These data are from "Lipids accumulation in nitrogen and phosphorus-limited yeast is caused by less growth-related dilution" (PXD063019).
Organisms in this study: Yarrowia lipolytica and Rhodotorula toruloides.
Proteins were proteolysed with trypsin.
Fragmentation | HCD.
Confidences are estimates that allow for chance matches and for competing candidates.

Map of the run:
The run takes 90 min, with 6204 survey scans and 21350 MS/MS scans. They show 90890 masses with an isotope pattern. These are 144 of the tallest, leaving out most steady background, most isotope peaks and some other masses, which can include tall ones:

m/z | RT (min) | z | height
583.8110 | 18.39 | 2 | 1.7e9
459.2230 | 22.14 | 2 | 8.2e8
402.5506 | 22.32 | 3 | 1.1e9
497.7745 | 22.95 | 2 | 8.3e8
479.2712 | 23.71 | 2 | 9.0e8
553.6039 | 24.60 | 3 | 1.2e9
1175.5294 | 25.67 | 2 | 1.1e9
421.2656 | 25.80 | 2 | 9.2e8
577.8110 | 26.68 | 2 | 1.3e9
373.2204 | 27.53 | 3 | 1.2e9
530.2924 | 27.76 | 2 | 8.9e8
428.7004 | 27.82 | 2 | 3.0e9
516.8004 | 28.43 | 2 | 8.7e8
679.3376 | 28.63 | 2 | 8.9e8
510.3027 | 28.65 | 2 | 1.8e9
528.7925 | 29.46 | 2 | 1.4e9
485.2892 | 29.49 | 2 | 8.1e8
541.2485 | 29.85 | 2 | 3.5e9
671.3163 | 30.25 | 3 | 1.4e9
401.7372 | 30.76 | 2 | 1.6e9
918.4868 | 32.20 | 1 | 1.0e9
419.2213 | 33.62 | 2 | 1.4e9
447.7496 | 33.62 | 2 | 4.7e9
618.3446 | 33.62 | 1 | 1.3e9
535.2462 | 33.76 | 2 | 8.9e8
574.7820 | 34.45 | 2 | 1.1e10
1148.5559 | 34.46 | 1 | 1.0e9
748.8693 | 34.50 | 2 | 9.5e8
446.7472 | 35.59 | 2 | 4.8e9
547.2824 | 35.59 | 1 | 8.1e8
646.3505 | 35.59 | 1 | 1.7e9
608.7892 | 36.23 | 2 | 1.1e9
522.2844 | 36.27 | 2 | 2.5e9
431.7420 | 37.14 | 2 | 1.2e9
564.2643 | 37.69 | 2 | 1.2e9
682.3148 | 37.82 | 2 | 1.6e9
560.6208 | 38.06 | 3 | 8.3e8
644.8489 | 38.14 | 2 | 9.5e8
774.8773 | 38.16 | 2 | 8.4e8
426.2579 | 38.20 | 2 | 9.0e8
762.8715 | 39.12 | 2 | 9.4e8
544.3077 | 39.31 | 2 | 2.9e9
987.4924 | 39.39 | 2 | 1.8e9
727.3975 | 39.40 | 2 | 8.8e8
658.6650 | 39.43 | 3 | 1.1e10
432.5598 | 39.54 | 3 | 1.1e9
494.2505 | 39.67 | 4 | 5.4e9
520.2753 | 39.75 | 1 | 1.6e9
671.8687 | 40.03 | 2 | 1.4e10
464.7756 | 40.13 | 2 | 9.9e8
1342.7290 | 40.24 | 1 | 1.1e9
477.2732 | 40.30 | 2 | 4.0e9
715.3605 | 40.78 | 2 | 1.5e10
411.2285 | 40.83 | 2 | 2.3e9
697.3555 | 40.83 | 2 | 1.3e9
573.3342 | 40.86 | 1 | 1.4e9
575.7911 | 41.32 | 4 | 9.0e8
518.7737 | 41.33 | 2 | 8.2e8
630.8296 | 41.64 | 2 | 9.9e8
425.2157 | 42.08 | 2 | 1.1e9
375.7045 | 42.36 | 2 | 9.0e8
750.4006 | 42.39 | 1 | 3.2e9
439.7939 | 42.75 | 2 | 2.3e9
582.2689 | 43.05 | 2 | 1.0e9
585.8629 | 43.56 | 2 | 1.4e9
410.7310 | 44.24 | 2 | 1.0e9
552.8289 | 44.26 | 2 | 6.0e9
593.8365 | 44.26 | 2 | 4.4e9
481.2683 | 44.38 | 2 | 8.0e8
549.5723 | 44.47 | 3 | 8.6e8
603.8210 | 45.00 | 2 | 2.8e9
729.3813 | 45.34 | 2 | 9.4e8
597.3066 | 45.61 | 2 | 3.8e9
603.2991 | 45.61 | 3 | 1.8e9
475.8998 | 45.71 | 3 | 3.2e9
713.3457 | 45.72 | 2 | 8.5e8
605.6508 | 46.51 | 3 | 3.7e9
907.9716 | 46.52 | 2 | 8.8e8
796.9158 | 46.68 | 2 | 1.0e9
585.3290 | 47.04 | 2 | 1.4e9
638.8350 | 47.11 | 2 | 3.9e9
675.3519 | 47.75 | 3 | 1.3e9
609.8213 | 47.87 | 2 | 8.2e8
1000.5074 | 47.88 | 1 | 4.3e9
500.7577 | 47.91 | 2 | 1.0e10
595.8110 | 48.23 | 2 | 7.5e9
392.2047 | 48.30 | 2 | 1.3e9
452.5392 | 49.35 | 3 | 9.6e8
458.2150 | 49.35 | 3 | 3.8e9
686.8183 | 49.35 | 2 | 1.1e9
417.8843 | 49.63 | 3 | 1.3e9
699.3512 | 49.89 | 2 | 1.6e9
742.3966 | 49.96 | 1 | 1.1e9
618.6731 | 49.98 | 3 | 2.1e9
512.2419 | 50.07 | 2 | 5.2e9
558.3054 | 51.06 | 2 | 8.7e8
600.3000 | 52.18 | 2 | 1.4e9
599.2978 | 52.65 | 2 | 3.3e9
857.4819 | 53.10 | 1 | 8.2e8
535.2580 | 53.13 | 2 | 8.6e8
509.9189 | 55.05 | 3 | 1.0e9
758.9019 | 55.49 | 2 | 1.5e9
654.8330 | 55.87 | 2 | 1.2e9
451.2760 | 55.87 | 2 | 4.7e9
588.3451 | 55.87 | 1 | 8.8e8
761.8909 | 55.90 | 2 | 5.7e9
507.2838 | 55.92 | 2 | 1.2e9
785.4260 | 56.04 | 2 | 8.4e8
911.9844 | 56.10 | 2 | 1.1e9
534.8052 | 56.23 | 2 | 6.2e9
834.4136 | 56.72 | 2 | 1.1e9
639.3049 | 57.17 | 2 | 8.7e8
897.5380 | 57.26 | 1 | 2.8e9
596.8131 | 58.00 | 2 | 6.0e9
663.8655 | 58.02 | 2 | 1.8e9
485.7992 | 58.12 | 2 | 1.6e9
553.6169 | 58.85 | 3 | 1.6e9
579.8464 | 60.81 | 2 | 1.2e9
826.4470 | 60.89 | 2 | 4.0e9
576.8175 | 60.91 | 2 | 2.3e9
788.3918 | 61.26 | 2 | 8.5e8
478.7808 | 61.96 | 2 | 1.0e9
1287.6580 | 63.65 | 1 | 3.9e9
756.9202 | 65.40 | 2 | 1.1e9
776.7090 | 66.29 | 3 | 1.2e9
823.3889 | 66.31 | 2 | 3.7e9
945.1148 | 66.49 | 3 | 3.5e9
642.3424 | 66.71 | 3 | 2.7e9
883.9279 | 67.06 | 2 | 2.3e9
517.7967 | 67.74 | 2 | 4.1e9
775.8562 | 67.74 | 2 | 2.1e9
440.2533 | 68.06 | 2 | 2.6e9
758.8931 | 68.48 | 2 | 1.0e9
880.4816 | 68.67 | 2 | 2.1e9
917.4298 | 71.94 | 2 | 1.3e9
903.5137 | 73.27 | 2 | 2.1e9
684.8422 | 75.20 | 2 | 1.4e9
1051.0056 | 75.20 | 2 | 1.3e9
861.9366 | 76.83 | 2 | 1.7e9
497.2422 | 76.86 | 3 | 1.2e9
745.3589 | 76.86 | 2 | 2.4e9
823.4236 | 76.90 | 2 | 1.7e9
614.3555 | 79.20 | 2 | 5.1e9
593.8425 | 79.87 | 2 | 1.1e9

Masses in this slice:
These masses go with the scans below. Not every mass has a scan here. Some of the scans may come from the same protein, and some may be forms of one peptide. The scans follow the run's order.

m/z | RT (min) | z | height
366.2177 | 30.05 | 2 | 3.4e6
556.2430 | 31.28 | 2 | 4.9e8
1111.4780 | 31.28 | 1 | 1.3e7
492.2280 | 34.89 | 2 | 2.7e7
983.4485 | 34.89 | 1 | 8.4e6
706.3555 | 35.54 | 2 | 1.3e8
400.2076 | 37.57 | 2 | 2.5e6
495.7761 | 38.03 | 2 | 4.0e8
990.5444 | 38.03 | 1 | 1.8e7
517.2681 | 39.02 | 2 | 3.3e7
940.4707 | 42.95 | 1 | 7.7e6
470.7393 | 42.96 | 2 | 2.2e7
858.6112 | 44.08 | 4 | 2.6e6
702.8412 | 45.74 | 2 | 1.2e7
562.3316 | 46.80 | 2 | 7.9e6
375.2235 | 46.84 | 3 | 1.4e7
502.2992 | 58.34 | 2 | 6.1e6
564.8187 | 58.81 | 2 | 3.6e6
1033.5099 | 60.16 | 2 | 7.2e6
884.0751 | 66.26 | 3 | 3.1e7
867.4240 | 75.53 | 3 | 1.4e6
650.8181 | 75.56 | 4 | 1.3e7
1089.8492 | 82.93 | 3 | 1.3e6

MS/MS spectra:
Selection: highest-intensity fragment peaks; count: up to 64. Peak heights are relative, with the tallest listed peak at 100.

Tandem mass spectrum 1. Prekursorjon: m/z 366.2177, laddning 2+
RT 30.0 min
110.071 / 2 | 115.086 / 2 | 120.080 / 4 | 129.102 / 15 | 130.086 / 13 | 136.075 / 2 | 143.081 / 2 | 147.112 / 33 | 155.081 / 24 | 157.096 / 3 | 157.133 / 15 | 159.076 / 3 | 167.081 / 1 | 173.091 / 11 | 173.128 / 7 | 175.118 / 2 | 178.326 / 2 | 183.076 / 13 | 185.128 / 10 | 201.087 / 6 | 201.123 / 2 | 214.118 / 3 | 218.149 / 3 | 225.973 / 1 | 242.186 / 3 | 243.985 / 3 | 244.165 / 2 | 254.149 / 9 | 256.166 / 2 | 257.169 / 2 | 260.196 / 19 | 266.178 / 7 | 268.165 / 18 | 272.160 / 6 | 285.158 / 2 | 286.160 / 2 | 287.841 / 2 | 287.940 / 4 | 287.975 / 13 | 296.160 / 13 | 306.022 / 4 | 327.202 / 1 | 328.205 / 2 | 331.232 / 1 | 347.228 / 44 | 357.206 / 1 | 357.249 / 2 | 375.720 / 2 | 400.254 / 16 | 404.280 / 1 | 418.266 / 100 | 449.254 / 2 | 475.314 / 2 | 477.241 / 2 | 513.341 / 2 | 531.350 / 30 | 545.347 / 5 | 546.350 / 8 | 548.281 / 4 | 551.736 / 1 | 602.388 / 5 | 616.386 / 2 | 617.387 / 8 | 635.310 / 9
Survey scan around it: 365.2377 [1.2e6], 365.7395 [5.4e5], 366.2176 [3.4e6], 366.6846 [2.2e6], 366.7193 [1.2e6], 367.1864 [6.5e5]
Annotation: 418.266 [y4], 347.228 [y3], 147.112 [y1], 531.350 [y5], 260.196 [y2], 400.254 [y4-18], 157.133 [AI-28 internal], 129.102 [y1-18], 130.086 [y1-17], 296.160 [b3-18], 183.076 [b2-18], 173.091 [a2], 185.128 [AI internal], 254.149 [IAS-18 internal], 266.178 [y5(2+)], 272.160 [IAS internal], 201.087 [b2], 602.388 [y6], 242.186 [y2-18], 159.076 [AS internal], 201.123 [y4-17(2+)], 513.341 [y5-18], 256.166 [AIA internal]
Candidate sequences:
  EAIASLK 45%
  EAIASIK 45%
Mass alone cannot separate the I and L versions.
Source protein: BY PROTMAP: gi|472583336|gb|EMS20979.1| S-adenosylmethionine-dependent methyltransferase [Rhodosporidium toruloides NP11] gi|647401749|emb|CDR48104.1| RHTO0S16e01332g1_1 [Rhodosporidium toruloides] (FGENESH: predicted gene_2.270, A0A0K3C9M9)

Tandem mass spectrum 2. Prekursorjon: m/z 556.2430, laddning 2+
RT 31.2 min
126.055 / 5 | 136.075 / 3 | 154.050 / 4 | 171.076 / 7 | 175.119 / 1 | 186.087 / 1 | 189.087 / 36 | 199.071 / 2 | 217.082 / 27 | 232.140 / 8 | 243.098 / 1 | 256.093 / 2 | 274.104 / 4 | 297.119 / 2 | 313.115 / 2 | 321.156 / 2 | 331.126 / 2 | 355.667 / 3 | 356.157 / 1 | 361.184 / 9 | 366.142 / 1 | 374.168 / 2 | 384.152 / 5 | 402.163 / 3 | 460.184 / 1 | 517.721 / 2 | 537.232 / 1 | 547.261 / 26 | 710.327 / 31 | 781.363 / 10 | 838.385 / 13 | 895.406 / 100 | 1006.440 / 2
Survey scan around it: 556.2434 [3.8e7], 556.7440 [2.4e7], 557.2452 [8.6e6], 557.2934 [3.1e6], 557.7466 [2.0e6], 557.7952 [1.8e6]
Annotation: 895.406 [y8], 189.087 [a2], 710.327 [y5], 217.082 [b2], 547.261 [y4], 838.385 [y7], 781.363 [y6], 361.184 [y3], 232.140 [y2], 384.152 [b5-18], 274.104 [b3], 136.075 [Imm-Y], 402.163 [b5], 355.667 [y5(2+)], 313.115 [b4-18], 374.168 [a5], 1006.440 [y9-18], 331.126 [b4], 199.071 [b2-18], 256.093 [b3-18], 175.119 [y1], 186.087 [GGA internal]
Candidate sequences:
  SEGGAYWEGR 99%
Source protein: ATP-dependent RNA helicase (FGENESH: predicted gene_10.327, A0A0K3CIY5)

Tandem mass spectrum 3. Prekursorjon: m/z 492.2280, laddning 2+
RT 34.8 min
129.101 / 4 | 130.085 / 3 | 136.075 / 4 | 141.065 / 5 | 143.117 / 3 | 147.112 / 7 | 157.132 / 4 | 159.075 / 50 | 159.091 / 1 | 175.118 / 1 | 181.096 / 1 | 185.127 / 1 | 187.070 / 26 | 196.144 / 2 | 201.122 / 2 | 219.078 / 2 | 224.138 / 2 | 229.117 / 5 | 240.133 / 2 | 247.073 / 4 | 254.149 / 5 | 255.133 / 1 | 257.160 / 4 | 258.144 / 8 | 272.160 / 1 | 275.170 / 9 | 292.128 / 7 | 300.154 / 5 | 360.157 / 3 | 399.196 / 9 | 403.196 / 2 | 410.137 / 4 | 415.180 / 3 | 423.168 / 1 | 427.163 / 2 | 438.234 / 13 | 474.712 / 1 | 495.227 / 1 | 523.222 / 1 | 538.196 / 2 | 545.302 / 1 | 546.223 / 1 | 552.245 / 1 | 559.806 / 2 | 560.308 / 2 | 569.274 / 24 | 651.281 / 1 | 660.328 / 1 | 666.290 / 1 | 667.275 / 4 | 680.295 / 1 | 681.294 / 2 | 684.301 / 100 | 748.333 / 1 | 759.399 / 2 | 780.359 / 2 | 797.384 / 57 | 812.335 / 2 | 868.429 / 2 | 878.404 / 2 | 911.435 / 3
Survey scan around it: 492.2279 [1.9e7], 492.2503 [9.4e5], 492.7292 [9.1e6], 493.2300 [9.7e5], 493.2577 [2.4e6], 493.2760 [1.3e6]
Annotation: 684.301 [y5], 797.384 [y6], 159.075 [a2], 187.070 [b2], 569.274 [y4], 438.234 [y3], 275.170 [y2], 399.196 [y6(2+)], 258.144 [y2-17], 147.112 [y1], 292.128 [YQ internal], 300.154 [b3], 229.117 [ID internal], 410.137 [DMY internal], 136.075 [Imm-Y], 667.275 [y5-17], 129.101 [y1-18], 257.160 [y2-18], 247.073 [DM internal], 157.132 [AI-28 internal], 130.085 [y1-17], 415.180 [b4], 360.157 [IDM internal], 538.196 [DMYQ internal], 219.078 [DM-28 internal], 780.359 [y6-17], 201.122 [ID-28 internal], 868.429 [y7], 666.290 [y5-18], 423.168 [MYQ internal], 185.127 [AI internal], 272.160 [a3], 552.245 [y4-17], 546.223 [b5], 523.222 [IDMY internal]
Candidate sequences:
  DAIDMYQK 99%
Source protein: BY PROTMAP: gi|647399608|emb|CDR44506.1| RHTO0S09e05138g1_1 [Rhodosporidium toruloides] (FGENESH: predicted gene_11.134, A0A0K3CM68)

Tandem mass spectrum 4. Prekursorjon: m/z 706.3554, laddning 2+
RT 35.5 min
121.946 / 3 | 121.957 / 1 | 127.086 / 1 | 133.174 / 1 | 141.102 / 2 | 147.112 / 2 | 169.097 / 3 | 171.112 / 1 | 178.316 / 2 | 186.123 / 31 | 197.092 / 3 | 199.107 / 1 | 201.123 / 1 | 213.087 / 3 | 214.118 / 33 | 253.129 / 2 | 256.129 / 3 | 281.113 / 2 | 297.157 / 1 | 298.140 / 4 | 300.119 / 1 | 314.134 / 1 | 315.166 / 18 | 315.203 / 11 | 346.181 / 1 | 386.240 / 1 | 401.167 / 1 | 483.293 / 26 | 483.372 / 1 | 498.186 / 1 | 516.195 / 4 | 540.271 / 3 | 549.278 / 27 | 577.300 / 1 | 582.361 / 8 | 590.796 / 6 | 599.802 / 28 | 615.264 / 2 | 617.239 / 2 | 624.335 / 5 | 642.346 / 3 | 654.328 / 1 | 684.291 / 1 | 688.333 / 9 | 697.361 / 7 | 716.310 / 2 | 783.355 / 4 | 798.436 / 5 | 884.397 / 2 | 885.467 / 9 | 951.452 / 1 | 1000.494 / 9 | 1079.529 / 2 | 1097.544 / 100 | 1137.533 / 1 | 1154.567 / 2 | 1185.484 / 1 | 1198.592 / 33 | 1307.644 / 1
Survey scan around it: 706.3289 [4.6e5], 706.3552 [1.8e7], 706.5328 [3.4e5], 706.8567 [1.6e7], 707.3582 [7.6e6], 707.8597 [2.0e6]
Annotation: 1097.544 [y11], 1198.592 [y12], 214.118 [b2], 186.123 [a2], 599.802 [y12(2+)], 549.278 [y11(2+)], 483.293 [y5], 315.166 [b3], 315.203 [y3], 885.467 [y9], 1000.494 [y10], 582.361 [y6], 590.796 [y12-18(2+)], 798.436 [y8], 298.140 [b3-17], 516.195 [PDSTD internal], 197.092 [b2-17], 540.271 [y11-18(2+)], 169.097 [PA internal], 213.087 [PD internal], 615.264 [PDSTDV internal], 141.102 [PA-28 internal], 1079.529 [y11-18], 147.112 [y1], 199.107 [TP internal], 386.240 [y4], 401.167 [TPDS internal], 201.123 [y2-17], 300.119 [PDS internal], 297.157 [b3-18], 314.134 [TPD internal], 171.112 [TP-28 internal]
Candidate sequences:
  NVTPDSTDVPAPAK 99%
Source protein: BY PROTMAP: gi|647399608|emb|CDR44506.1| RHTO0S09e05138g1_1 [Rhodosporidium toruloides] (FGENESH: predicted gene_11.134, A0A0K3CM68)

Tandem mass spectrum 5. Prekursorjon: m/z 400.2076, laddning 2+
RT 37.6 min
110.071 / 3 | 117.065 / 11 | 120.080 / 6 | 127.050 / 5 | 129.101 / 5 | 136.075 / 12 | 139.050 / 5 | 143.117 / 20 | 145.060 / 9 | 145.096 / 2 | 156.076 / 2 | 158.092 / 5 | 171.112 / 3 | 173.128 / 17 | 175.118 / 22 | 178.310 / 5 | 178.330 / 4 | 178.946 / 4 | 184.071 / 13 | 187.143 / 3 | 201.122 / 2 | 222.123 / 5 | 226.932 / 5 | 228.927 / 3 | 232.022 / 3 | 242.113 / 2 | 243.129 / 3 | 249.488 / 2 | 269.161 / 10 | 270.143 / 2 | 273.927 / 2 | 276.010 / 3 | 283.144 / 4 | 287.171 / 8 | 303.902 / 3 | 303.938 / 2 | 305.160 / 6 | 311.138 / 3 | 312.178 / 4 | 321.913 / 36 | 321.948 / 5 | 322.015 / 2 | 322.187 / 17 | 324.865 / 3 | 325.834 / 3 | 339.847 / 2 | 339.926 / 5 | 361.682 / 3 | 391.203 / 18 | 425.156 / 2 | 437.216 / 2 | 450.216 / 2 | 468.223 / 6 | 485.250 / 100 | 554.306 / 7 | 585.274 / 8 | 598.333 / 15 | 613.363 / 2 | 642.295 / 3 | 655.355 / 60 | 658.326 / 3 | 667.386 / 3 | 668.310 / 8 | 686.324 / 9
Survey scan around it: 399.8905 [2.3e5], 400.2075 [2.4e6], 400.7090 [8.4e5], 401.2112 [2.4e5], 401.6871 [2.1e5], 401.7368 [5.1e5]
Annotation: 485.250 [y3], 655.355 [y5], 175.118 [y1], 143.117 [GI-28 internal], 391.203 [p-18(2+)], 322.187 [y2], 598.333 [y4], 184.071 [b3-18], 136.075 [Imm-Y], 117.065 [a2], 145.060 [b2], 305.160 [y2-17], 468.223 [y3-17], 120.080 [Imm-F], 127.050 [b2-18], 158.092 [y1-17], 283.144 [YF-28 internal], 311.138 [YF internal], 171.112 [GI internal]
Candidate sequences:
  GSGIYFR 90%
Source protein: BY PROTMAP: gi|647399608|emb|CDR44506.1| RHTO0S09e05138g1_1 [Rhodosporidium toruloides] (FGENESH: predicted gene_11.134, A0A0K3CM68)

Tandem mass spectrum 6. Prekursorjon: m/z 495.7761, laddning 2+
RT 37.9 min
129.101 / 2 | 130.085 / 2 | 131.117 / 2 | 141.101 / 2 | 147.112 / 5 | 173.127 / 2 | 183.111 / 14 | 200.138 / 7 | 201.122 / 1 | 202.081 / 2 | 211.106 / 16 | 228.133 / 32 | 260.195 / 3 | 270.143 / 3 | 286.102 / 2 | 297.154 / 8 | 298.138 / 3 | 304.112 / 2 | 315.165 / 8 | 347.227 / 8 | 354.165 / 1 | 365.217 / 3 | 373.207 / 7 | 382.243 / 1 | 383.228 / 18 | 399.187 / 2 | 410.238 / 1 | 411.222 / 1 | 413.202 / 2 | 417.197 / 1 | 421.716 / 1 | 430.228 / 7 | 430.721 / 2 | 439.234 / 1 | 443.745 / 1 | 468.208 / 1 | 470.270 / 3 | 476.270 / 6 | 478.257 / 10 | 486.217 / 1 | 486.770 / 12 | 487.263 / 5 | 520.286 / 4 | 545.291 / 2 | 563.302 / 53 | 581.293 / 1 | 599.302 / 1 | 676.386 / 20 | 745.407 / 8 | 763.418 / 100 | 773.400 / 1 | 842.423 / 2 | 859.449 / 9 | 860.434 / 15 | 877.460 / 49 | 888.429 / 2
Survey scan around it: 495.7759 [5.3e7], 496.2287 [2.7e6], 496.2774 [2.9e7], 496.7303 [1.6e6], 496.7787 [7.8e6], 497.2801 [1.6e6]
Annotation: 763.418 [y7], 563.302 [y5], 877.460 [y8], 228.133 [b2], 676.386 [y6], 211.106 [b2-17], 860.434 [y8-17], 183.111 [SL-18 internal], 486.770 [p-18(2+)], 859.449 [y8-18], 315.165 [b3], 347.227 [y3], 297.154 [b3-18], 745.407 [y7-18], 373.207 [y7-18(2+)], 430.228 [y8-18(2+)], 200.138 [a2], 476.270 [y4], 487.263 [p-17(2+)], 147.112 [y1], 298.138 [b3-17], 260.195 [y2], 202.081 [NS internal], 130.085 [y1-17], 430.721 [y8-17(2+)], 129.101 [y1-18], 304.112 [SES internal], 173.127 [SL-28 internal], 545.291 [y5-18], 286.102 [SES-18 internal], 410.238 [b4-18], 439.234 [y8(2+)], 417.197 [SLSE internal], 411.222 [b4-17], 201.122 [SL internal]
Candidate sequences:
  LNSLSESLK 99%
Source protein: ATP-dependent RNA helicase (FGENESH: predicted gene_10.327, A0A0K3CIY5)

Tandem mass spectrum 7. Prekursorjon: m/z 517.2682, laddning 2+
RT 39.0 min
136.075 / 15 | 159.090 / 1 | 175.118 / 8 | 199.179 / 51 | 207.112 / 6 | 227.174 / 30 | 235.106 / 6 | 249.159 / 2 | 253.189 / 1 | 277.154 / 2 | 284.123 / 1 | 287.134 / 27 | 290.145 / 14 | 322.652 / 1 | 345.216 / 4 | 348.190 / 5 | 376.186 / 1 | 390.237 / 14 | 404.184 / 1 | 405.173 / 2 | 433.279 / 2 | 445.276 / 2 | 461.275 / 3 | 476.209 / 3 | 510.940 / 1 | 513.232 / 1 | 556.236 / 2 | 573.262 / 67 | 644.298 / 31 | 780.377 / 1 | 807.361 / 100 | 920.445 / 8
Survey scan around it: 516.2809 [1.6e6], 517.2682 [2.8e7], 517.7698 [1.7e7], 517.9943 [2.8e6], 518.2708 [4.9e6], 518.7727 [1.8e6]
Annotation: 807.361 [y7], 573.262 [y5], 199.179 [a2], 644.298 [y6], 227.174 [b2], 287.134 [y5(2+)], 136.075 [Imm-Y], 290.145 [y2], 390.237 [b3], 175.118 [y1], 920.445 [y8], 207.112 [YA-28 internal], 235.106 [YA internal], 348.190 [LYA internal], 476.209 [y4], 461.275 [b4], 249.159 [LY-28 internal], 277.154 [LY internal], 556.236 [y5-17], 433.279 [a4], 405.173 [y3], 284.123 [PAD internal], 404.184 [y7(2+)], 322.652 [y6(2+)]
Candidate sequences:
  LLYAPADDR 99%
Source protein: BY PROTMAP: gi|472583336|gb|EMS20979.1| S-adenosylmethionine-dependent methyltransferase [Rhodosporidium toruloides NP11] gi|647401749|emb|CDR48104.1| RHTO0S16e01332g1_1 [Rhodosporidium toruloides] (FGENESH: predicted gene_2.270, A0A0K3C9M9)

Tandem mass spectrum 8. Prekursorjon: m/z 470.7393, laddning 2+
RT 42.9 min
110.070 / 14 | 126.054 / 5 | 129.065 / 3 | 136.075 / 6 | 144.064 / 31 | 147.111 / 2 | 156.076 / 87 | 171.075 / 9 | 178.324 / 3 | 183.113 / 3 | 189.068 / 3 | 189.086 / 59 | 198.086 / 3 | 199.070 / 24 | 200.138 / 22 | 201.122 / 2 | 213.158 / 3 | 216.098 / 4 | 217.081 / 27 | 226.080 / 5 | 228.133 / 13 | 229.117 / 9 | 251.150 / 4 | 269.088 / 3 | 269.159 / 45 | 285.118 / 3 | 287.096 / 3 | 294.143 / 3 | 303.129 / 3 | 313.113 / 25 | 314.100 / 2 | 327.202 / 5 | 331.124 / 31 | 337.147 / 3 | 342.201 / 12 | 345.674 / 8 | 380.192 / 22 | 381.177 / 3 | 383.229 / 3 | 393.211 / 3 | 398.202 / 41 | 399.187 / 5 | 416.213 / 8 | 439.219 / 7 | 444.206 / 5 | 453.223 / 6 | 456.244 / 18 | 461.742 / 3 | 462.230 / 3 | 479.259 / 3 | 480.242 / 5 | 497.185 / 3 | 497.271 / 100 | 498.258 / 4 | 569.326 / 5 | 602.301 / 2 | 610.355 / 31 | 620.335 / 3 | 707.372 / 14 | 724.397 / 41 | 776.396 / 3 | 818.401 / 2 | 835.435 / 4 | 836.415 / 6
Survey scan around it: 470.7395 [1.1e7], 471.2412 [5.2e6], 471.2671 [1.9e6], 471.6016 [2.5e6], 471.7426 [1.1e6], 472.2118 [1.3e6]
Annotation: 497.271 [y4], 156.076 [y1], 189.086 [a2], 269.159 [y2], 724.397 [y6], 398.202 [y3], 610.355 [y5], 331.124 [b3], 217.081 [b2], 313.113 [b3-18], 199.070 [b2-18], 380.192 [y3-18], 200.138 [NI-28 internal], 456.244 [NIVE internal], 707.372 [y6-17], 110.070 [Imm-H], 228.133 [NI internal], 342.201 [IVE internal], 229.117 [VE internal], 416.213 [a4], 327.202 [NIV internal], 444.206 [b4], 216.098 [TN internal], 251.150 [y2-18], 462.230 [p-17(2+)], 198.086 [TN-18 internal], 479.259 [y4-18], 213.158 [IV internal], 303.129 [a3], 201.122 [VE-28 internal], 314.100 [b3-17]
Candidate sequences:
  DTNIVEIH 99%
Source protein: ATP-dependent RNA helicase (FGENESH: predicted gene_10.327, A0A0K3CIY5)

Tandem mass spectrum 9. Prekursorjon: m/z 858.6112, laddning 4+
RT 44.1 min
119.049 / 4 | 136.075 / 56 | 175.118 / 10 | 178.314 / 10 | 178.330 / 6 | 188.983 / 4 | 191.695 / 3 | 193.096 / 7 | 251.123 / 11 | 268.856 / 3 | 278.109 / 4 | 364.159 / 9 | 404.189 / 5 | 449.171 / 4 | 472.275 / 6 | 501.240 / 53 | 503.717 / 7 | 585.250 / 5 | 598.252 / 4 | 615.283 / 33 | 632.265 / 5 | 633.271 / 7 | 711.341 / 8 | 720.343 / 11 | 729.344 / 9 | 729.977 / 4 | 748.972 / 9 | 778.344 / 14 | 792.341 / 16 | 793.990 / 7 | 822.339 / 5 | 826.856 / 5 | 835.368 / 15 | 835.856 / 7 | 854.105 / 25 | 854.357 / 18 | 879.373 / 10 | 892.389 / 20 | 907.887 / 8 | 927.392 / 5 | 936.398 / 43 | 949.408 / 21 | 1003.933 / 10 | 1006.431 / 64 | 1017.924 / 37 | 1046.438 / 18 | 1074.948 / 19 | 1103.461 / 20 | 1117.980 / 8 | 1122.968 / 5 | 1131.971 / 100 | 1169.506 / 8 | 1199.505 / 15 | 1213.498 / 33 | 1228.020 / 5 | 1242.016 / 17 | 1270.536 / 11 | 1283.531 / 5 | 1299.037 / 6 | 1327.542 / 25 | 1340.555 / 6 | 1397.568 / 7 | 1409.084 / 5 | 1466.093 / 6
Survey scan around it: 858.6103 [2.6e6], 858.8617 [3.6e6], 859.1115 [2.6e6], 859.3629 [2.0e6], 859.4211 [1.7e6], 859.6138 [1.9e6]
Annotation: 1131.971 [b25(2+)], 1006.431 [y10], 136.075 [Imm-Y], 501.240 [y4], 936.398 [b20(2+)], 1017.924 [b21(2+)], 615.283 [y5], 1213.498 [b26(2+)], 1327.542 [b30(2+)], 854.105 [p-18(4+)], 949.408 [y9], 892.389 [y8], 1103.461 [b24(2+)], 1074.948 [b23(2+)], 1046.438 [b22(2+)], 854.357 [p-17(4+)], 1242.016 [b27(2+)], 792.341 [b16(2+)], 835.368 [y7], 778.344 [y6], 1270.536 [b28(2+)], 251.123 [y4(2+)], 175.118 [y1], 879.373 [b18(2+)], 907.887 [b19(2+)], 1169.506 [y11], 835.856 [b17(2+)], 503.717 [y10(2+)], 1397.568 [y15], 633.271 [b12(2+)], 1466.093 [b32(2+)], 1299.037 [b29(2+)], 1340.555 [y14], 1122.968 [b25-18(2+)], 1283.531 [y13], 585.250 [y11(2+)], 404.189 [y3], 632.265 [b6], 927.392 [b20-18(2+)], 1409.084 [b31(2+)], 826.856 [b17-18(2+)], 598.252 [y5-17]
Candidate sequences:
  GTSDRDRGEGSFGGGFSSGGYGGGGYGGGGYNPNDR 99%
Source protein: ATP-dependent RNA helicase (FGENESH: predicted gene_10.327, A0A0K3CIY5)

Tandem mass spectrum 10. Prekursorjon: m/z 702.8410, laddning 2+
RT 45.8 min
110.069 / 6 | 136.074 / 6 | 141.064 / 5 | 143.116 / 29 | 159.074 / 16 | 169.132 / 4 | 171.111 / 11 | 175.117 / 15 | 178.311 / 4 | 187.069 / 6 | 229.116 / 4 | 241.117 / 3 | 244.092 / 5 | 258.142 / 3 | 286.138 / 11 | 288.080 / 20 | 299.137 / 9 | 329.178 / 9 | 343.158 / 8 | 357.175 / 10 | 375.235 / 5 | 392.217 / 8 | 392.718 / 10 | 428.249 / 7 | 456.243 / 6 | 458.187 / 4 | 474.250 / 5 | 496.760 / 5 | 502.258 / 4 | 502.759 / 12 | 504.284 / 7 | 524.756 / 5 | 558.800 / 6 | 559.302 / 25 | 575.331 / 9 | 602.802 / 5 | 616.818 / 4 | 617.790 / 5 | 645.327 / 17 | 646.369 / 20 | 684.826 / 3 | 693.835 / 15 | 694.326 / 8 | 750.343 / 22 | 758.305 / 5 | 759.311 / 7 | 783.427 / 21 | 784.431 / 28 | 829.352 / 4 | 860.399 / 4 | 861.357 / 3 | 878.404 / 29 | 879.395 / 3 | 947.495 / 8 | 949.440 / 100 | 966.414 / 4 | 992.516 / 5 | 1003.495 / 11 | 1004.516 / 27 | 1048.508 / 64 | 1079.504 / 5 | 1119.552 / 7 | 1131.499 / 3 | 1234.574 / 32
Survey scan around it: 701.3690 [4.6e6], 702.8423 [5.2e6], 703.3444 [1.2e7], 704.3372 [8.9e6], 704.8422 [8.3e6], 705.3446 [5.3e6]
Annotation: 784.431 [y7 isotope], 559.302 [y10(2+) isotope], 783.427 [y7], 646.369 [y6], 288.080 [b3], 175.117 [y1], 502.759 [y9(2+) isotope], 1003.495 [y9], 286.138 [GDL internal], 392.718 [y7(2+) isotope], 575.331 [y5], 392.217 [y7(2+)], 343.158 [GDLG internal], 759.311 [b7 isotope], 558.800 [y10(2+)], 136.074 [Imm-Y], 110.069 [Imm-H], 758.305 [b7], 458.187 [b5], 829.352 [b8], 502.258 [y9(2+)]
Candidate sequences:
  DGDLGYHAAMVVR as its M+1 isotope 99%
Source protein: BY PROTMAP: gi|647399608|emb|CDR44506.1| RHTO0S09e05138g1_1 [Rhodosporidium toruloides] (FGENESH: predicted gene_11.134, A0A0K3CM68)

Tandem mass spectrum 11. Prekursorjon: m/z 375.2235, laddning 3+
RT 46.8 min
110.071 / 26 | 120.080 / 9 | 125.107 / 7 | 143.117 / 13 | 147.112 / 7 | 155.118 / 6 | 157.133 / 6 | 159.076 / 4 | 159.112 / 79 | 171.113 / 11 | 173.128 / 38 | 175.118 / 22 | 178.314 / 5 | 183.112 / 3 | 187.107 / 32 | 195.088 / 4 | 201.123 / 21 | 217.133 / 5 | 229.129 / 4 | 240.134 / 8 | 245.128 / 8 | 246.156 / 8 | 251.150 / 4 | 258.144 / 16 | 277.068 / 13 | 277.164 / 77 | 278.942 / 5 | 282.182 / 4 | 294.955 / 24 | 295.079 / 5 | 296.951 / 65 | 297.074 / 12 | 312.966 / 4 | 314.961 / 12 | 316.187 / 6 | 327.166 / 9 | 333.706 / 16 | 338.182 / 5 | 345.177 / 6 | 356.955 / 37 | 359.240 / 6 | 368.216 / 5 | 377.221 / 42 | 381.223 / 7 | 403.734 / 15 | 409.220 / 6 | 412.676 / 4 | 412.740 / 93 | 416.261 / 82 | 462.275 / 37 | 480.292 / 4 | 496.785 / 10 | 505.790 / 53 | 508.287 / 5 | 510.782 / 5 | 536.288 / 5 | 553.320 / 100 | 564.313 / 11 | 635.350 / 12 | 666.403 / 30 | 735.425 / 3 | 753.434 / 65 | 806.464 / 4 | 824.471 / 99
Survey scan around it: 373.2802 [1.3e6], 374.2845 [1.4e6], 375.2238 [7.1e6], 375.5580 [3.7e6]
Annotation: 553.320 [y5], 824.471 [y8], 412.740 [y8(2+)], 416.261 [y4], 159.112 [SV-28 internal], 277.164 [y5(2+)], 753.434 [y7], 505.790 [y10(2+)], 377.221 [y7(2+)], 173.128 [a2], 462.275 [y9(2+)], 187.107 [SV internal], 666.403 [y6], 110.071 [Imm-H], 175.118 [y1], 201.123 [b2], 258.144 [SVA internal], 333.706 [y6(2+)], 403.734 [y8-18(2+)], 143.117 [VA-28 internal], 171.113 [VA internal], 496.785 [y10-18(2+)], 240.134 [SVA-18 internal], 246.156 [y2], 359.240 [y3], 409.220 [ASLH internal], 345.177 [SVAS internal], 368.216 [y7-18(2+)], 338.182 [SLH internal], 536.288 [y5-17], 159.076 [AS internal], 251.150 [LH internal], 806.464 [y8-18], 229.129 [y2-17], 195.088 [HG internal], 282.182 [b3-18], 183.112 [b2-18], 735.425 [y7-18]
Candidate sequences:
  LSVASLHGLAR 99%
Source protein: BY PROTMAP: gi|647399608|emb|CDR44506.1| RHTO0S09e05138g1_1 [Rhodosporidium toruloides] (FGENESH: predicted gene_11.134, A0A0K3CM68)

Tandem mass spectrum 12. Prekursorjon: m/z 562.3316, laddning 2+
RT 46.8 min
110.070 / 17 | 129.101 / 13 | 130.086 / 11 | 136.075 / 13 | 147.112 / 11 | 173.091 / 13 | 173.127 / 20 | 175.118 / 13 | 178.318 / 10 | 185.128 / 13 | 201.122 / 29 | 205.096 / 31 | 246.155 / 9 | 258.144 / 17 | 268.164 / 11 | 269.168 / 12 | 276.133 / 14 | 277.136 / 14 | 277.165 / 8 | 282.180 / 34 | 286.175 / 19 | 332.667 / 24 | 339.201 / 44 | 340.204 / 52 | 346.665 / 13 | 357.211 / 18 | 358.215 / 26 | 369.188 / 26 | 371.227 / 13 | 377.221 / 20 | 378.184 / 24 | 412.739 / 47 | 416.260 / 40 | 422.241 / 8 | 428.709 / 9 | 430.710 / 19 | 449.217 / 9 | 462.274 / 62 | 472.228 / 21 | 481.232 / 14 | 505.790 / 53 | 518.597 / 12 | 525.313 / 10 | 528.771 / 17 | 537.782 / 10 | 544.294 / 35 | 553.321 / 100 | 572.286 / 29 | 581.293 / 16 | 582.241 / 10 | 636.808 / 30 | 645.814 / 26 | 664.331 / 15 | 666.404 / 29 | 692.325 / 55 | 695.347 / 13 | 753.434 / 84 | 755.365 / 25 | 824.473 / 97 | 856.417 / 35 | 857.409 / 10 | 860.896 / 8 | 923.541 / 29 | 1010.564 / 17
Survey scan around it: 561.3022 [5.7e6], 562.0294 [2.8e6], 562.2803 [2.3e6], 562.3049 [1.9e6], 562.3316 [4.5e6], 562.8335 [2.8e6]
Same neutral mass as scan 11, at another charge and at about the same time. Shared peaks include scan 11's y5(2+), y6, y7, y7(2+), y8, y8(2+), y9(2+) and y10(2+).
Annotation: 553.321 [y5], 824.473 [y8], 753.434 [y7], 462.274 [y9(2+)], 505.790 [y10(2+)], 412.739 [y8(2+)], 416.260 [y4], 282.180 [b3-18], 666.404 [y6], 923.541 [y9], 201.122 [b2], 173.127 [a2], 377.221 [y7(2+)], 258.144 [SVA internal], 1010.564 [y10], 110.070 [Imm-H], 371.227 [b4], 175.118 [y1], 185.128 [LA internal], 246.155 [y2], 277.165 [y5(2+)]
Candidate sequences:
  LSVASLHGLAR 99%
Source protein: BY PROTMAP: gi|647399608|emb|CDR44506.1| RHTO0S09e05138g1_1 [Rhodosporidium toruloides] (FGENESH: predicted gene_11.134, A0A0K3CM68)
Probably co-isolated: RPDWHPATLSEVTDDHIQK [z=4] - 147.112 [y1], 369.188 [b3], 525.313 [y4], 692.325 [b5], 755.365 [y6], 856.417 [y7]

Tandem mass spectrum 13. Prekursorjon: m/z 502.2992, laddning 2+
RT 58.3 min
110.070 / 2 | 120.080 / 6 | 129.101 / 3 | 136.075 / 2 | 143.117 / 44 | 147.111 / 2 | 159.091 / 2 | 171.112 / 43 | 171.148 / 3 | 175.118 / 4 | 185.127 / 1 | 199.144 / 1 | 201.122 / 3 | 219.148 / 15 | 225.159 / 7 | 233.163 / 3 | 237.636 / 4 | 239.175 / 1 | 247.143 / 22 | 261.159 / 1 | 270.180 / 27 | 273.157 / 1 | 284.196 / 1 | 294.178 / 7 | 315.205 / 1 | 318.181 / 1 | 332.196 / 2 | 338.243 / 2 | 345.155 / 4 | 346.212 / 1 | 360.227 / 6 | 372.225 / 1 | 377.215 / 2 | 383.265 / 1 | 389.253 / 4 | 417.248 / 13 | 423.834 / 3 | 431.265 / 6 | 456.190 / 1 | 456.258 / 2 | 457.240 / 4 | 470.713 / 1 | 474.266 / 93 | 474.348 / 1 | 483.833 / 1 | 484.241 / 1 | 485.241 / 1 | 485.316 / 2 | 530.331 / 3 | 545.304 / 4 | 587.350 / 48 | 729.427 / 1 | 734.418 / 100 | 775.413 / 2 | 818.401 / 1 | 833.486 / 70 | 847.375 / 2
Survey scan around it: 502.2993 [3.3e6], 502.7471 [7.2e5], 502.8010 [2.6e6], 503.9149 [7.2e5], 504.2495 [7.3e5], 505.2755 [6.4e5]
Annotation: 734.418 [y6], 474.266 [y4], 833.486 [y7], 587.350 [y5], 143.117 [a2], 171.112 [b2], 270.180 [b3], 247.143 [VF internal], 219.148 [VF-28 internal], 417.248 [b4], 294.178 [y5(2+)], 120.080 [Imm-F], 360.227 [VFL internal], 389.253 [a4], 175.118 [y1], 237.636 [y4(2+)], 457.240 [y4-17], 530.331 [b5], 233.163 [FL-28 internal], 171.148 [VV-28 internal], 456.258 [y4-18], 377.215 [y3], 261.159 [FL internal], 199.144 [VV internal], 346.212 [VVF internal]
Candidate sequences:
  AVVFLPTTR 99%
Source protein: ATP-dependent RNA helicase (FGENESH: predicted gene_10.327, A0A0K3CIY5)

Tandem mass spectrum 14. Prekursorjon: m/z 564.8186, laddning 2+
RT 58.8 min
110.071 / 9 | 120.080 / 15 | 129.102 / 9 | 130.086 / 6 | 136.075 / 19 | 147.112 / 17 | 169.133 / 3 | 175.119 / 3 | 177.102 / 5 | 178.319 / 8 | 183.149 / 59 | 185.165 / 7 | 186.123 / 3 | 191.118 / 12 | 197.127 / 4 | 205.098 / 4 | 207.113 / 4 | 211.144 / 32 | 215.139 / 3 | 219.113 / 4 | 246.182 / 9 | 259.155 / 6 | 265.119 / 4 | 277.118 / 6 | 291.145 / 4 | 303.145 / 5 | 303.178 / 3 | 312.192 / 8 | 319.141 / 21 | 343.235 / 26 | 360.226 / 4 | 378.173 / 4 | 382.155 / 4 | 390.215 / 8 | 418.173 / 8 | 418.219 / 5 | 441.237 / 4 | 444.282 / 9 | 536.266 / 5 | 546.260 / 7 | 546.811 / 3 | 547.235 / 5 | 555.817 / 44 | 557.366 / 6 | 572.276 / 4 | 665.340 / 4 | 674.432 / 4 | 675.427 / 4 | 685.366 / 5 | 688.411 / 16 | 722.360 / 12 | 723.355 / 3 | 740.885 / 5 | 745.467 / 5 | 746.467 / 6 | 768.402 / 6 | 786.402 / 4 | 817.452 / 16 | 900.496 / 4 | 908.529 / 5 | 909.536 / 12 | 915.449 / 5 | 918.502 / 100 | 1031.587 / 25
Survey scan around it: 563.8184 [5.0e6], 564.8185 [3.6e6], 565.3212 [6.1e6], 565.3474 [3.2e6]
Annotation: 918.502 [y8], 183.149 [a2], 555.817 [p-18(2+)], 211.144 [b2], 343.235 [y3], 1031.587 [y9], 147.112 [y1], 817.452 [y7], 688.411 [y6], 246.182 [y2], 444.282 [y4], 129.102 [y1-18], 312.192 [b3], 768.402 [b7-18], 557.366 [y5], 130.086 [y1-17], 685.366 [b6], 197.127 [PV internal], 441.237 [b4], 786.402 [b7], 572.276 [b5], 900.496 [y8-18], 169.133 [PV-28 internal], 215.139 [LT internal]
Candidate sequences:
  PLTEMLTPVK 99%
Source protein: BY PROTMAP: gi|647399608|emb|CDR44506.1| RHTO0S09e05138g1_1 [Rhodosporidium toruloides] (FGENESH: predicted gene_11.134, A0A0K3CM68)

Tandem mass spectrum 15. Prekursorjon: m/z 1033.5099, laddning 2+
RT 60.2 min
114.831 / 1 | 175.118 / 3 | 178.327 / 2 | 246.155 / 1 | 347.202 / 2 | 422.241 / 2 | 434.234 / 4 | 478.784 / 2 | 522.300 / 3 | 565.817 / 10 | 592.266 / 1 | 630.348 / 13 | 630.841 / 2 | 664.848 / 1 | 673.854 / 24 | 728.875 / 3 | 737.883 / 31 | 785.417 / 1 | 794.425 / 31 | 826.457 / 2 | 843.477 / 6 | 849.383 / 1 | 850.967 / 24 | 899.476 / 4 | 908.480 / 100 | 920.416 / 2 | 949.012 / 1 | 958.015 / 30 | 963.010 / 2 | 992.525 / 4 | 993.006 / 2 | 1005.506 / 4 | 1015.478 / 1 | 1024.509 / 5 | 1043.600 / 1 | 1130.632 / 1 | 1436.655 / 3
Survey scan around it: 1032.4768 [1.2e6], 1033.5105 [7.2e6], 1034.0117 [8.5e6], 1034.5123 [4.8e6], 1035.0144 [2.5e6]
Annotation: 908.480 [y17(2+)], 794.425 [y15(2+)], 737.883 [y14(2+)], 958.015 [y18(2+)], 673.854 [y13(2+)], 850.967 [y16(2+)], 630.348 [y6], 565.817 [y11(2+)], 843.477 [y8], 1024.509 [p-18(2+)], 899.476 [y17-18(2+)], 434.234 [y4], 728.875 [y14-18(2+)], 175.118 [y1], 522.300 [y10(2+)], 1436.655 [b13], 347.202 [y3], 826.457 [y8-17], 478.784 [y9(2+)], 949.012 [y18-18(2+)], 664.848 [y13-18(2+)], 592.266 [b5], 1130.632 [y11], 785.417 [y15-18(2+)], 246.155 [y2], 1043.600 [y10]
Candidate sequences:
  C[Trioxidation]VDLLQSESSIGRPVSTAR 90%
Source protein: ATP-dependent RNA helicase (FGENESH: predicted gene_10.327, A0A0K3CIY5)

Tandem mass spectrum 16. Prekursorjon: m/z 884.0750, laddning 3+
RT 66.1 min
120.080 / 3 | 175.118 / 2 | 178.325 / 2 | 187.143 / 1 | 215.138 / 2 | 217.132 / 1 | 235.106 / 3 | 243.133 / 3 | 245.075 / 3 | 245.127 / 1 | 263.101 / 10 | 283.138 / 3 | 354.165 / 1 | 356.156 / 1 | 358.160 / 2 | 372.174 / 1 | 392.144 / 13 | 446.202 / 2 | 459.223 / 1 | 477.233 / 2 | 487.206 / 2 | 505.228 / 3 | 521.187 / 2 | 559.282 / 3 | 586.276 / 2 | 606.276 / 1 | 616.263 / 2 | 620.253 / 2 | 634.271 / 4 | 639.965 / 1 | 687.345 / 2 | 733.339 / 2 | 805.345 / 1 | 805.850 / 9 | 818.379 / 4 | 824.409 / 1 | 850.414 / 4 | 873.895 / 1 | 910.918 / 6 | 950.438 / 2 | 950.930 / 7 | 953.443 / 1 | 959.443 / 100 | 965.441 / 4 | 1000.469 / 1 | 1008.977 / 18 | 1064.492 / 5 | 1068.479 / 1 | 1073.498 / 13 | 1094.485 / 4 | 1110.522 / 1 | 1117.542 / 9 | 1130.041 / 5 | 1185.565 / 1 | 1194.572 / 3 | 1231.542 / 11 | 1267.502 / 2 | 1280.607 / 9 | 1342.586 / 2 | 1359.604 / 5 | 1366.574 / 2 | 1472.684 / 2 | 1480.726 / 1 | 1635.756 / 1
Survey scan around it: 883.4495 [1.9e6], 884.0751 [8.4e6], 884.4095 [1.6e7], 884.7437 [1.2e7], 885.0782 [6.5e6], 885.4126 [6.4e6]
Annotation: 959.443 [y16(2+)], 1008.977 [y17(2+)], 392.144 [b3], 1073.498 [y18(2+)], 1231.542 [y10], 263.101 [b2], 950.930 [y16-17(2+)], 910.918 [y15(2+)], 1064.492 [y18-18(2+)], 1359.604 [y11], 1130.041 [y19(2+)], 634.271 [b5], 1094.485 [y9], 818.379 [y13(2+)], 965.441 [y8], 850.414 [y7], 1194.572 [y20(2+)], 120.080 [Imm-F], 283.138 [PGQ internal], 505.228 [b4], 235.106 [a2], 243.133 [EI internal], 245.075 [DE internal], 446.202 [PGQY internal], 487.206 [DEIE internal], 358.160 [DEI internal], 1472.684 [y12], 950.438 [y16-18(2+)], 477.233 [a4], 733.339 [b6], 687.345 [PGQYLQ internal], 215.138 [EI-28 internal], 616.263 [b5-18], 175.118 [y1], 1342.586 [y11-17], 1635.756 [y13], 354.165 [EIE-18 internal], 1000.469 [y17-17(2+)], 1185.565 [y20-18(2+)], 372.174 [EIE internal], 873.895 [y14-17(2+)], 606.276 [a5]
Candidate sequences:
  FDEIEVPGQYLQHEDSNNNFVR 99%
Source protein: BY PROTMAP: gi|647399608|emb|CDR44506.1| RHTO0S09e05138g1_1 [Rhodosporidium toruloides] (FGENESH: predicted gene_11.134, A0A0K3CM68)

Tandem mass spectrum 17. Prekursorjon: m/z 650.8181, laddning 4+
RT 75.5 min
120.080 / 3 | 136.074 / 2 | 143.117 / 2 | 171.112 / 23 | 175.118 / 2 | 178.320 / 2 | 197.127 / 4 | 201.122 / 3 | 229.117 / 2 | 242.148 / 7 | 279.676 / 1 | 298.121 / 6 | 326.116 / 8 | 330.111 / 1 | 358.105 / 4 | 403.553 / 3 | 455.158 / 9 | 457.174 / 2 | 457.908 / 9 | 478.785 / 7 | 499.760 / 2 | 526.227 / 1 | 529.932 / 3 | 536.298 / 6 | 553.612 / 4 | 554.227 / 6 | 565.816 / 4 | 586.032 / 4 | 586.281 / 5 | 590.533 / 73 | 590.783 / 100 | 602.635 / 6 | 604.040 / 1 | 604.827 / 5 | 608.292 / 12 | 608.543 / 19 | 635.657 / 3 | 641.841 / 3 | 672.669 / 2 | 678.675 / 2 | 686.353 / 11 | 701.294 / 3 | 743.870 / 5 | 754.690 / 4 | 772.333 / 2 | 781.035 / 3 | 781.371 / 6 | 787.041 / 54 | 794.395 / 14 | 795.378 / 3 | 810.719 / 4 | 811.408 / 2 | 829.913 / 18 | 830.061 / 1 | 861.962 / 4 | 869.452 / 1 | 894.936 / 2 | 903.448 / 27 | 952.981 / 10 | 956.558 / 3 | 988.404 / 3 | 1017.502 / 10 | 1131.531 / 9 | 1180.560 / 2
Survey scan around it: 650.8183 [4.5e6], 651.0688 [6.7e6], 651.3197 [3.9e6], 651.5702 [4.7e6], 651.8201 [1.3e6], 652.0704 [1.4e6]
Annotation: 590.783 [y19(4+) isotope], 590.533 [y19(4+)], 787.041 [y19(3+)], 903.448 [y15(2+)], 171.112 [b2], 608.543 [y20(4+) isotope], 829.913 [y14(2+)], 794.395 [y13(2+)], 608.292 [y20(4+)], 686.353 [y11(2+)], 952.981 [y16(2+)], 1017.502 [y17(2+)], 1131.531 [y18(2+)], 457.908 [y11(3+)], 455.158 [PC[Nethylmaleimide]E internal], 326.116 [PC[Nethylmaleimide] internal], 478.785 [y8(2+)], 242.148 [b3], 536.298 [y9(2+)], 554.227 [PC[Nethylmaleimide]EV internal], 602.635 [y15(3+)], 298.121 [PC[Nethylmaleimide]-28 internal], 743.870 [y12(2+)], 604.827 [y10(2+)], 754.690 [y18(3+)], 358.105 [C[Nethylmaleimide]E internal], 553.612 [y14(3+)], 810.719 [y20(3+)], 120.080 [Imm-F], 956.558 [y8], 403.553 [y10(3+)], 701.294 [PC[Nethylmaleimide]EVF internal], 635.657 [y16(3+)], 201.122 [EV-28 internal], 529.932 [y13(3+)], 143.117 [a2], 136.074 [Imm-Y], 772.333 [PC[Nethylmaleimide]EVFA internal], 457.174 [C[Nethylmaleimide]EV internal], 175.118 [y1], 229.117 [EV internal], 678.675 [y17(3+)], 894.936 [y15-17(2+)], 279.676 [y4(2+)], 330.111 [C[Nethylmaleimide]E-28 internal]
Candidate sequences:
  LGAPC[Nethylmaleimide]EVFATDYHDGVLENLRR 99%
Source protein: BY PROTMAP: gi|472583336|gb|EMS20979.1| S-adenosylmethionine-dependent methyltransferase [Rhodosporidium toruloides NP11] gi|647401749|emb|CDR48104.1| RHTO0S16e01332g1_1 [Rhodosporidium toruloides] (FGENESH: predicted gene_2.270, A0A0K3C9M9)

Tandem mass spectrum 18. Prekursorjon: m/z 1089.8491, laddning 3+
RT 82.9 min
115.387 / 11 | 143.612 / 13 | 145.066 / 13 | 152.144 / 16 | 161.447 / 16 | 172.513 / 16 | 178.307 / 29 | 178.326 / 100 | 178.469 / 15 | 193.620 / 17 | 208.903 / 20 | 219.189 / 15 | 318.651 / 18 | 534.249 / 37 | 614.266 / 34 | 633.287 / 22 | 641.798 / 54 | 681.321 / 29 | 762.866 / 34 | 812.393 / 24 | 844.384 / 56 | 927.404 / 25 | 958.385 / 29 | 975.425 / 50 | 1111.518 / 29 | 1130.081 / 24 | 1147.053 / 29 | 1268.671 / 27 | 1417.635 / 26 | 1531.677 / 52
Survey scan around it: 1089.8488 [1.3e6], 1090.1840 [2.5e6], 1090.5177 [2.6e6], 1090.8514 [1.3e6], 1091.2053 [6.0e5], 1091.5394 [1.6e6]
Annotation: 844.384 [y7], 641.798 [b12(2+)], 1531.677 [y13], 975.425 [y8], 534.249 [y5], 762.866 [b14(2+)], 614.266 [b5], 1111.518 [b10], 1147.053 [b21(2+)], 681.321 [y6], 958.385 [y8-17], 1417.635 [y12], 927.404 [b8], 812.393 [b15(2+)], 633.287 [b12-17(2+)]
Candidate sequences:
  AHYQNPSELANGLEVINNTNLMYFN[Deamidated]GSQK 70%
  AHYQNPSELANGLEVINNTNLMYFNGSQ[Deamidated]K 10%
Localization is not certain.
Source protein: BY PROTMAP: gi|647399608|emb|CDR44506.1| RHTO0S09e05138g1_1 [Rhodosporidium toruloides] (FGENESH: predicted gene_11.134, A0A0K3CM68)

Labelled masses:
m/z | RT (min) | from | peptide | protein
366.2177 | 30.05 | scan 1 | EAIASLK (I or L uncertain) | BY PROTMAP: gi|472583336|gb|EMS20979.1| S-adenosylmethionine-dependent methyltransferase [Rhodosporidium toruloides NP11] gi|647401749|emb|CDR48104.1| RHTO0S16e01332g1_1 [Rhodosporidium toruloides] (A0A0K3C9M9)
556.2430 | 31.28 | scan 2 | SEGGAYWEGR | ATP-dependent RNA helicase (A0A0K3CIY5)
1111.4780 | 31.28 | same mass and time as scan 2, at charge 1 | SEGGAYWEGR | ATP-dependent RNA helicase (A0A0K3CIY5)
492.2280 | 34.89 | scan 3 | DAIDMYQK | BY PROTMAP: gi|647399608|emb|CDR44506.1| RHTO0S09e05138g1_1 [Rhodosporidium toruloides] (A0A0K3CM68)
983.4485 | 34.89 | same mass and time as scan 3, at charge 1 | DAIDMYQK | BY PROTMAP: gi|647399608|emb|CDR44506.1| RHTO0S09e05138g1_1 [Rhodosporidium toruloides] (A0A0K3CM68)
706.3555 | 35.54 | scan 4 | NVTPDSTDVPAPAK | BY PROTMAP: gi|647399608|emb|CDR44506.1| RHTO0S09e05138g1_1 [Rhodosporidium toruloides] (A0A0K3CM68)
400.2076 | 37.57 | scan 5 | GSGIYFR | BY PROTMAP: gi|647399608|emb|CDR44506.1| RHTO0S09e05138g1_1 [Rhodosporidium toruloides] (A0A0K3CM68)
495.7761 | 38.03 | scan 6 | LNSLSESLK | ATP-dependent RNA helicase (A0A0K3CIY5)
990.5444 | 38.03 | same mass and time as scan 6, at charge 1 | LNSLSESLK | ATP-dependent RNA helicase (A0A0K3CIY5)
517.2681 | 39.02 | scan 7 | LLYAPADDR | BY PROTMAP: gi|472583336|gb|EMS20979.1| S-adenosylmethionine-dependent methyltransferase [Rhodosporidium toruloides NP11] gi|647401749|emb|CDR48104.1| RHTO0S16e01332g1_1 [Rhodosporidium toruloides] (A0A0K3C9M9)
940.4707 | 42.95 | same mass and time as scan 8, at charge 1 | DTNIVEIH | ATP-dependent RNA helicase (A0A0K3CIY5)
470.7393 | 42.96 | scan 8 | DTNIVEIH | ATP-dependent RNA helicase (A0A0K3CIY5)
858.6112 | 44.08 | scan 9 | GTSDRDRGEGSFGGGFSSGGYGGGGYGGGGYNPNDR | ATP-dependent RNA helicase (A0A0K3CIY5)
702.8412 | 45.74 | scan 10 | DGDLGYHAAMVVR as its M+1 isotope | BY PROTMAP: gi|647399608|emb|CDR44506.1| RHTO0S09e05138g1_1 [Rhodosporidium toruloides] (A0A0K3CM68)
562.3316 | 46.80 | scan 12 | LSVASLHGLAR | BY PROTMAP: gi|647399608|emb|CDR44506.1| RHTO0S09e05138g1_1 [Rhodosporidium toruloides] (A0A0K3CM68)
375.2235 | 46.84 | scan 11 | LSVASLHGLAR | BY PROTMAP: gi|647399608|emb|CDR44506.1| RHTO0S09e05138g1_1 [Rhodosporidium toruloides] (A0A0K3CM68)
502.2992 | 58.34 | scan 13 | AVVFLPTTR | ATP-dependent RNA helicase (A0A0K3CIY5)
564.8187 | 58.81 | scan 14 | PLTEMLTPVK | BY PROTMAP: gi|647399608|emb|CDR44506.1| RHTO0S09e05138g1_1 [Rhodosporidium toruloides] (A0A0K3CM68)
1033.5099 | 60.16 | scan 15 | C[Trioxidation]VDLLQSESSIGRPVSTAR | ATP-dependent RNA helicase (A0A0K3CIY5)
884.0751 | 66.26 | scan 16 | FDEIEVPGQYLQHEDSNNNFVR | BY PROTMAP: gi|647399608|emb|CDR44506.1| RHTO0S09e05138g1_1 [Rhodosporidium toruloides] (A0A0K3CM68)
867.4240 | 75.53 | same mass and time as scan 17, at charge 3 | LGAPC[Nethylmaleimide]EVFATDYHDGVLENLRR | BY PROTMAP: gi|472583336|gb|EMS20979.1| S-adenosylmethionine-dependent methyltransferase [Rhodosporidium toruloides NP11] gi|647401749|emb|CDR48104.1| RHTO0S16e01332g1_1 [Rhodosporidium toruloides] (A0A0K3C9M9)
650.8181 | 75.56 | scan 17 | LGAPC[Nethylmaleimide]EVFATDYHDGVLENLRR | BY PROTMAP: gi|472583336|gb|EMS20979.1| S-adenosylmethionine-dependent methyltransferase [Rhodosporidium toruloides NP11] gi|647401749|emb|CDR48104.1| RHTO0S16e01332g1_1 [Rhodosporidium toruloides] (A0A0K3C9M9)
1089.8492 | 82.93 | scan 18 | AHYQNPSELANGLEVINNTNLMYFN[Deamidated]GSQK (site uncertain) | BY PROTMAP: gi|647399608|emb|CDR44506.1| RHTO0S09e05138g1_1 [Rhodosporidium toruloides] (A0A0K3CM68)

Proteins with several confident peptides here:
- Scans 1, 7 and 17: 3 peptides of BY PROTMAP: gi|472583336|gb|EMS20979.1| S-adenosylmethionine-dependent methyltransferase [Rhodosporidium toruloides NP11] gi|647401749|emb|CDR48104.1| RHTO0S16e01332g1_1 [Rhodosporidium toruloides] (FGENESH: predicted gene_2.270, A0A0K3C9M9). These scans cover residues 41-49, 228-249 and 436-442 of its 492 residues.
- Scans 2, 6, 8, 9, 13 and 15: 6 peptides of ATP-dependent RNA helicase (FGENESH: predicted gene_10.327, A0A0K3CIY5). These scans cover residues 263-281, 398-406, 427-434, 590-598, 684-719 and 736-745 of its 756 residues.
- Scans 3, 4, 5, 10, 11, 12, 14, 16 and 18: 8 peptides of BY PROTMAP: gi|647399608|emb|CDR44506.1| RHTO0S09e05138g1_1 [Rhodosporidium toruloides] (FGENESH: predicted gene_11.134, A0A0K3CM68). These scans cover residues 62-69, 1298-1307, 1469-1479, 1630-1642, 2191-2204, 2938-2966, 3336-3357 and 3370-3376 of its 3720 residues.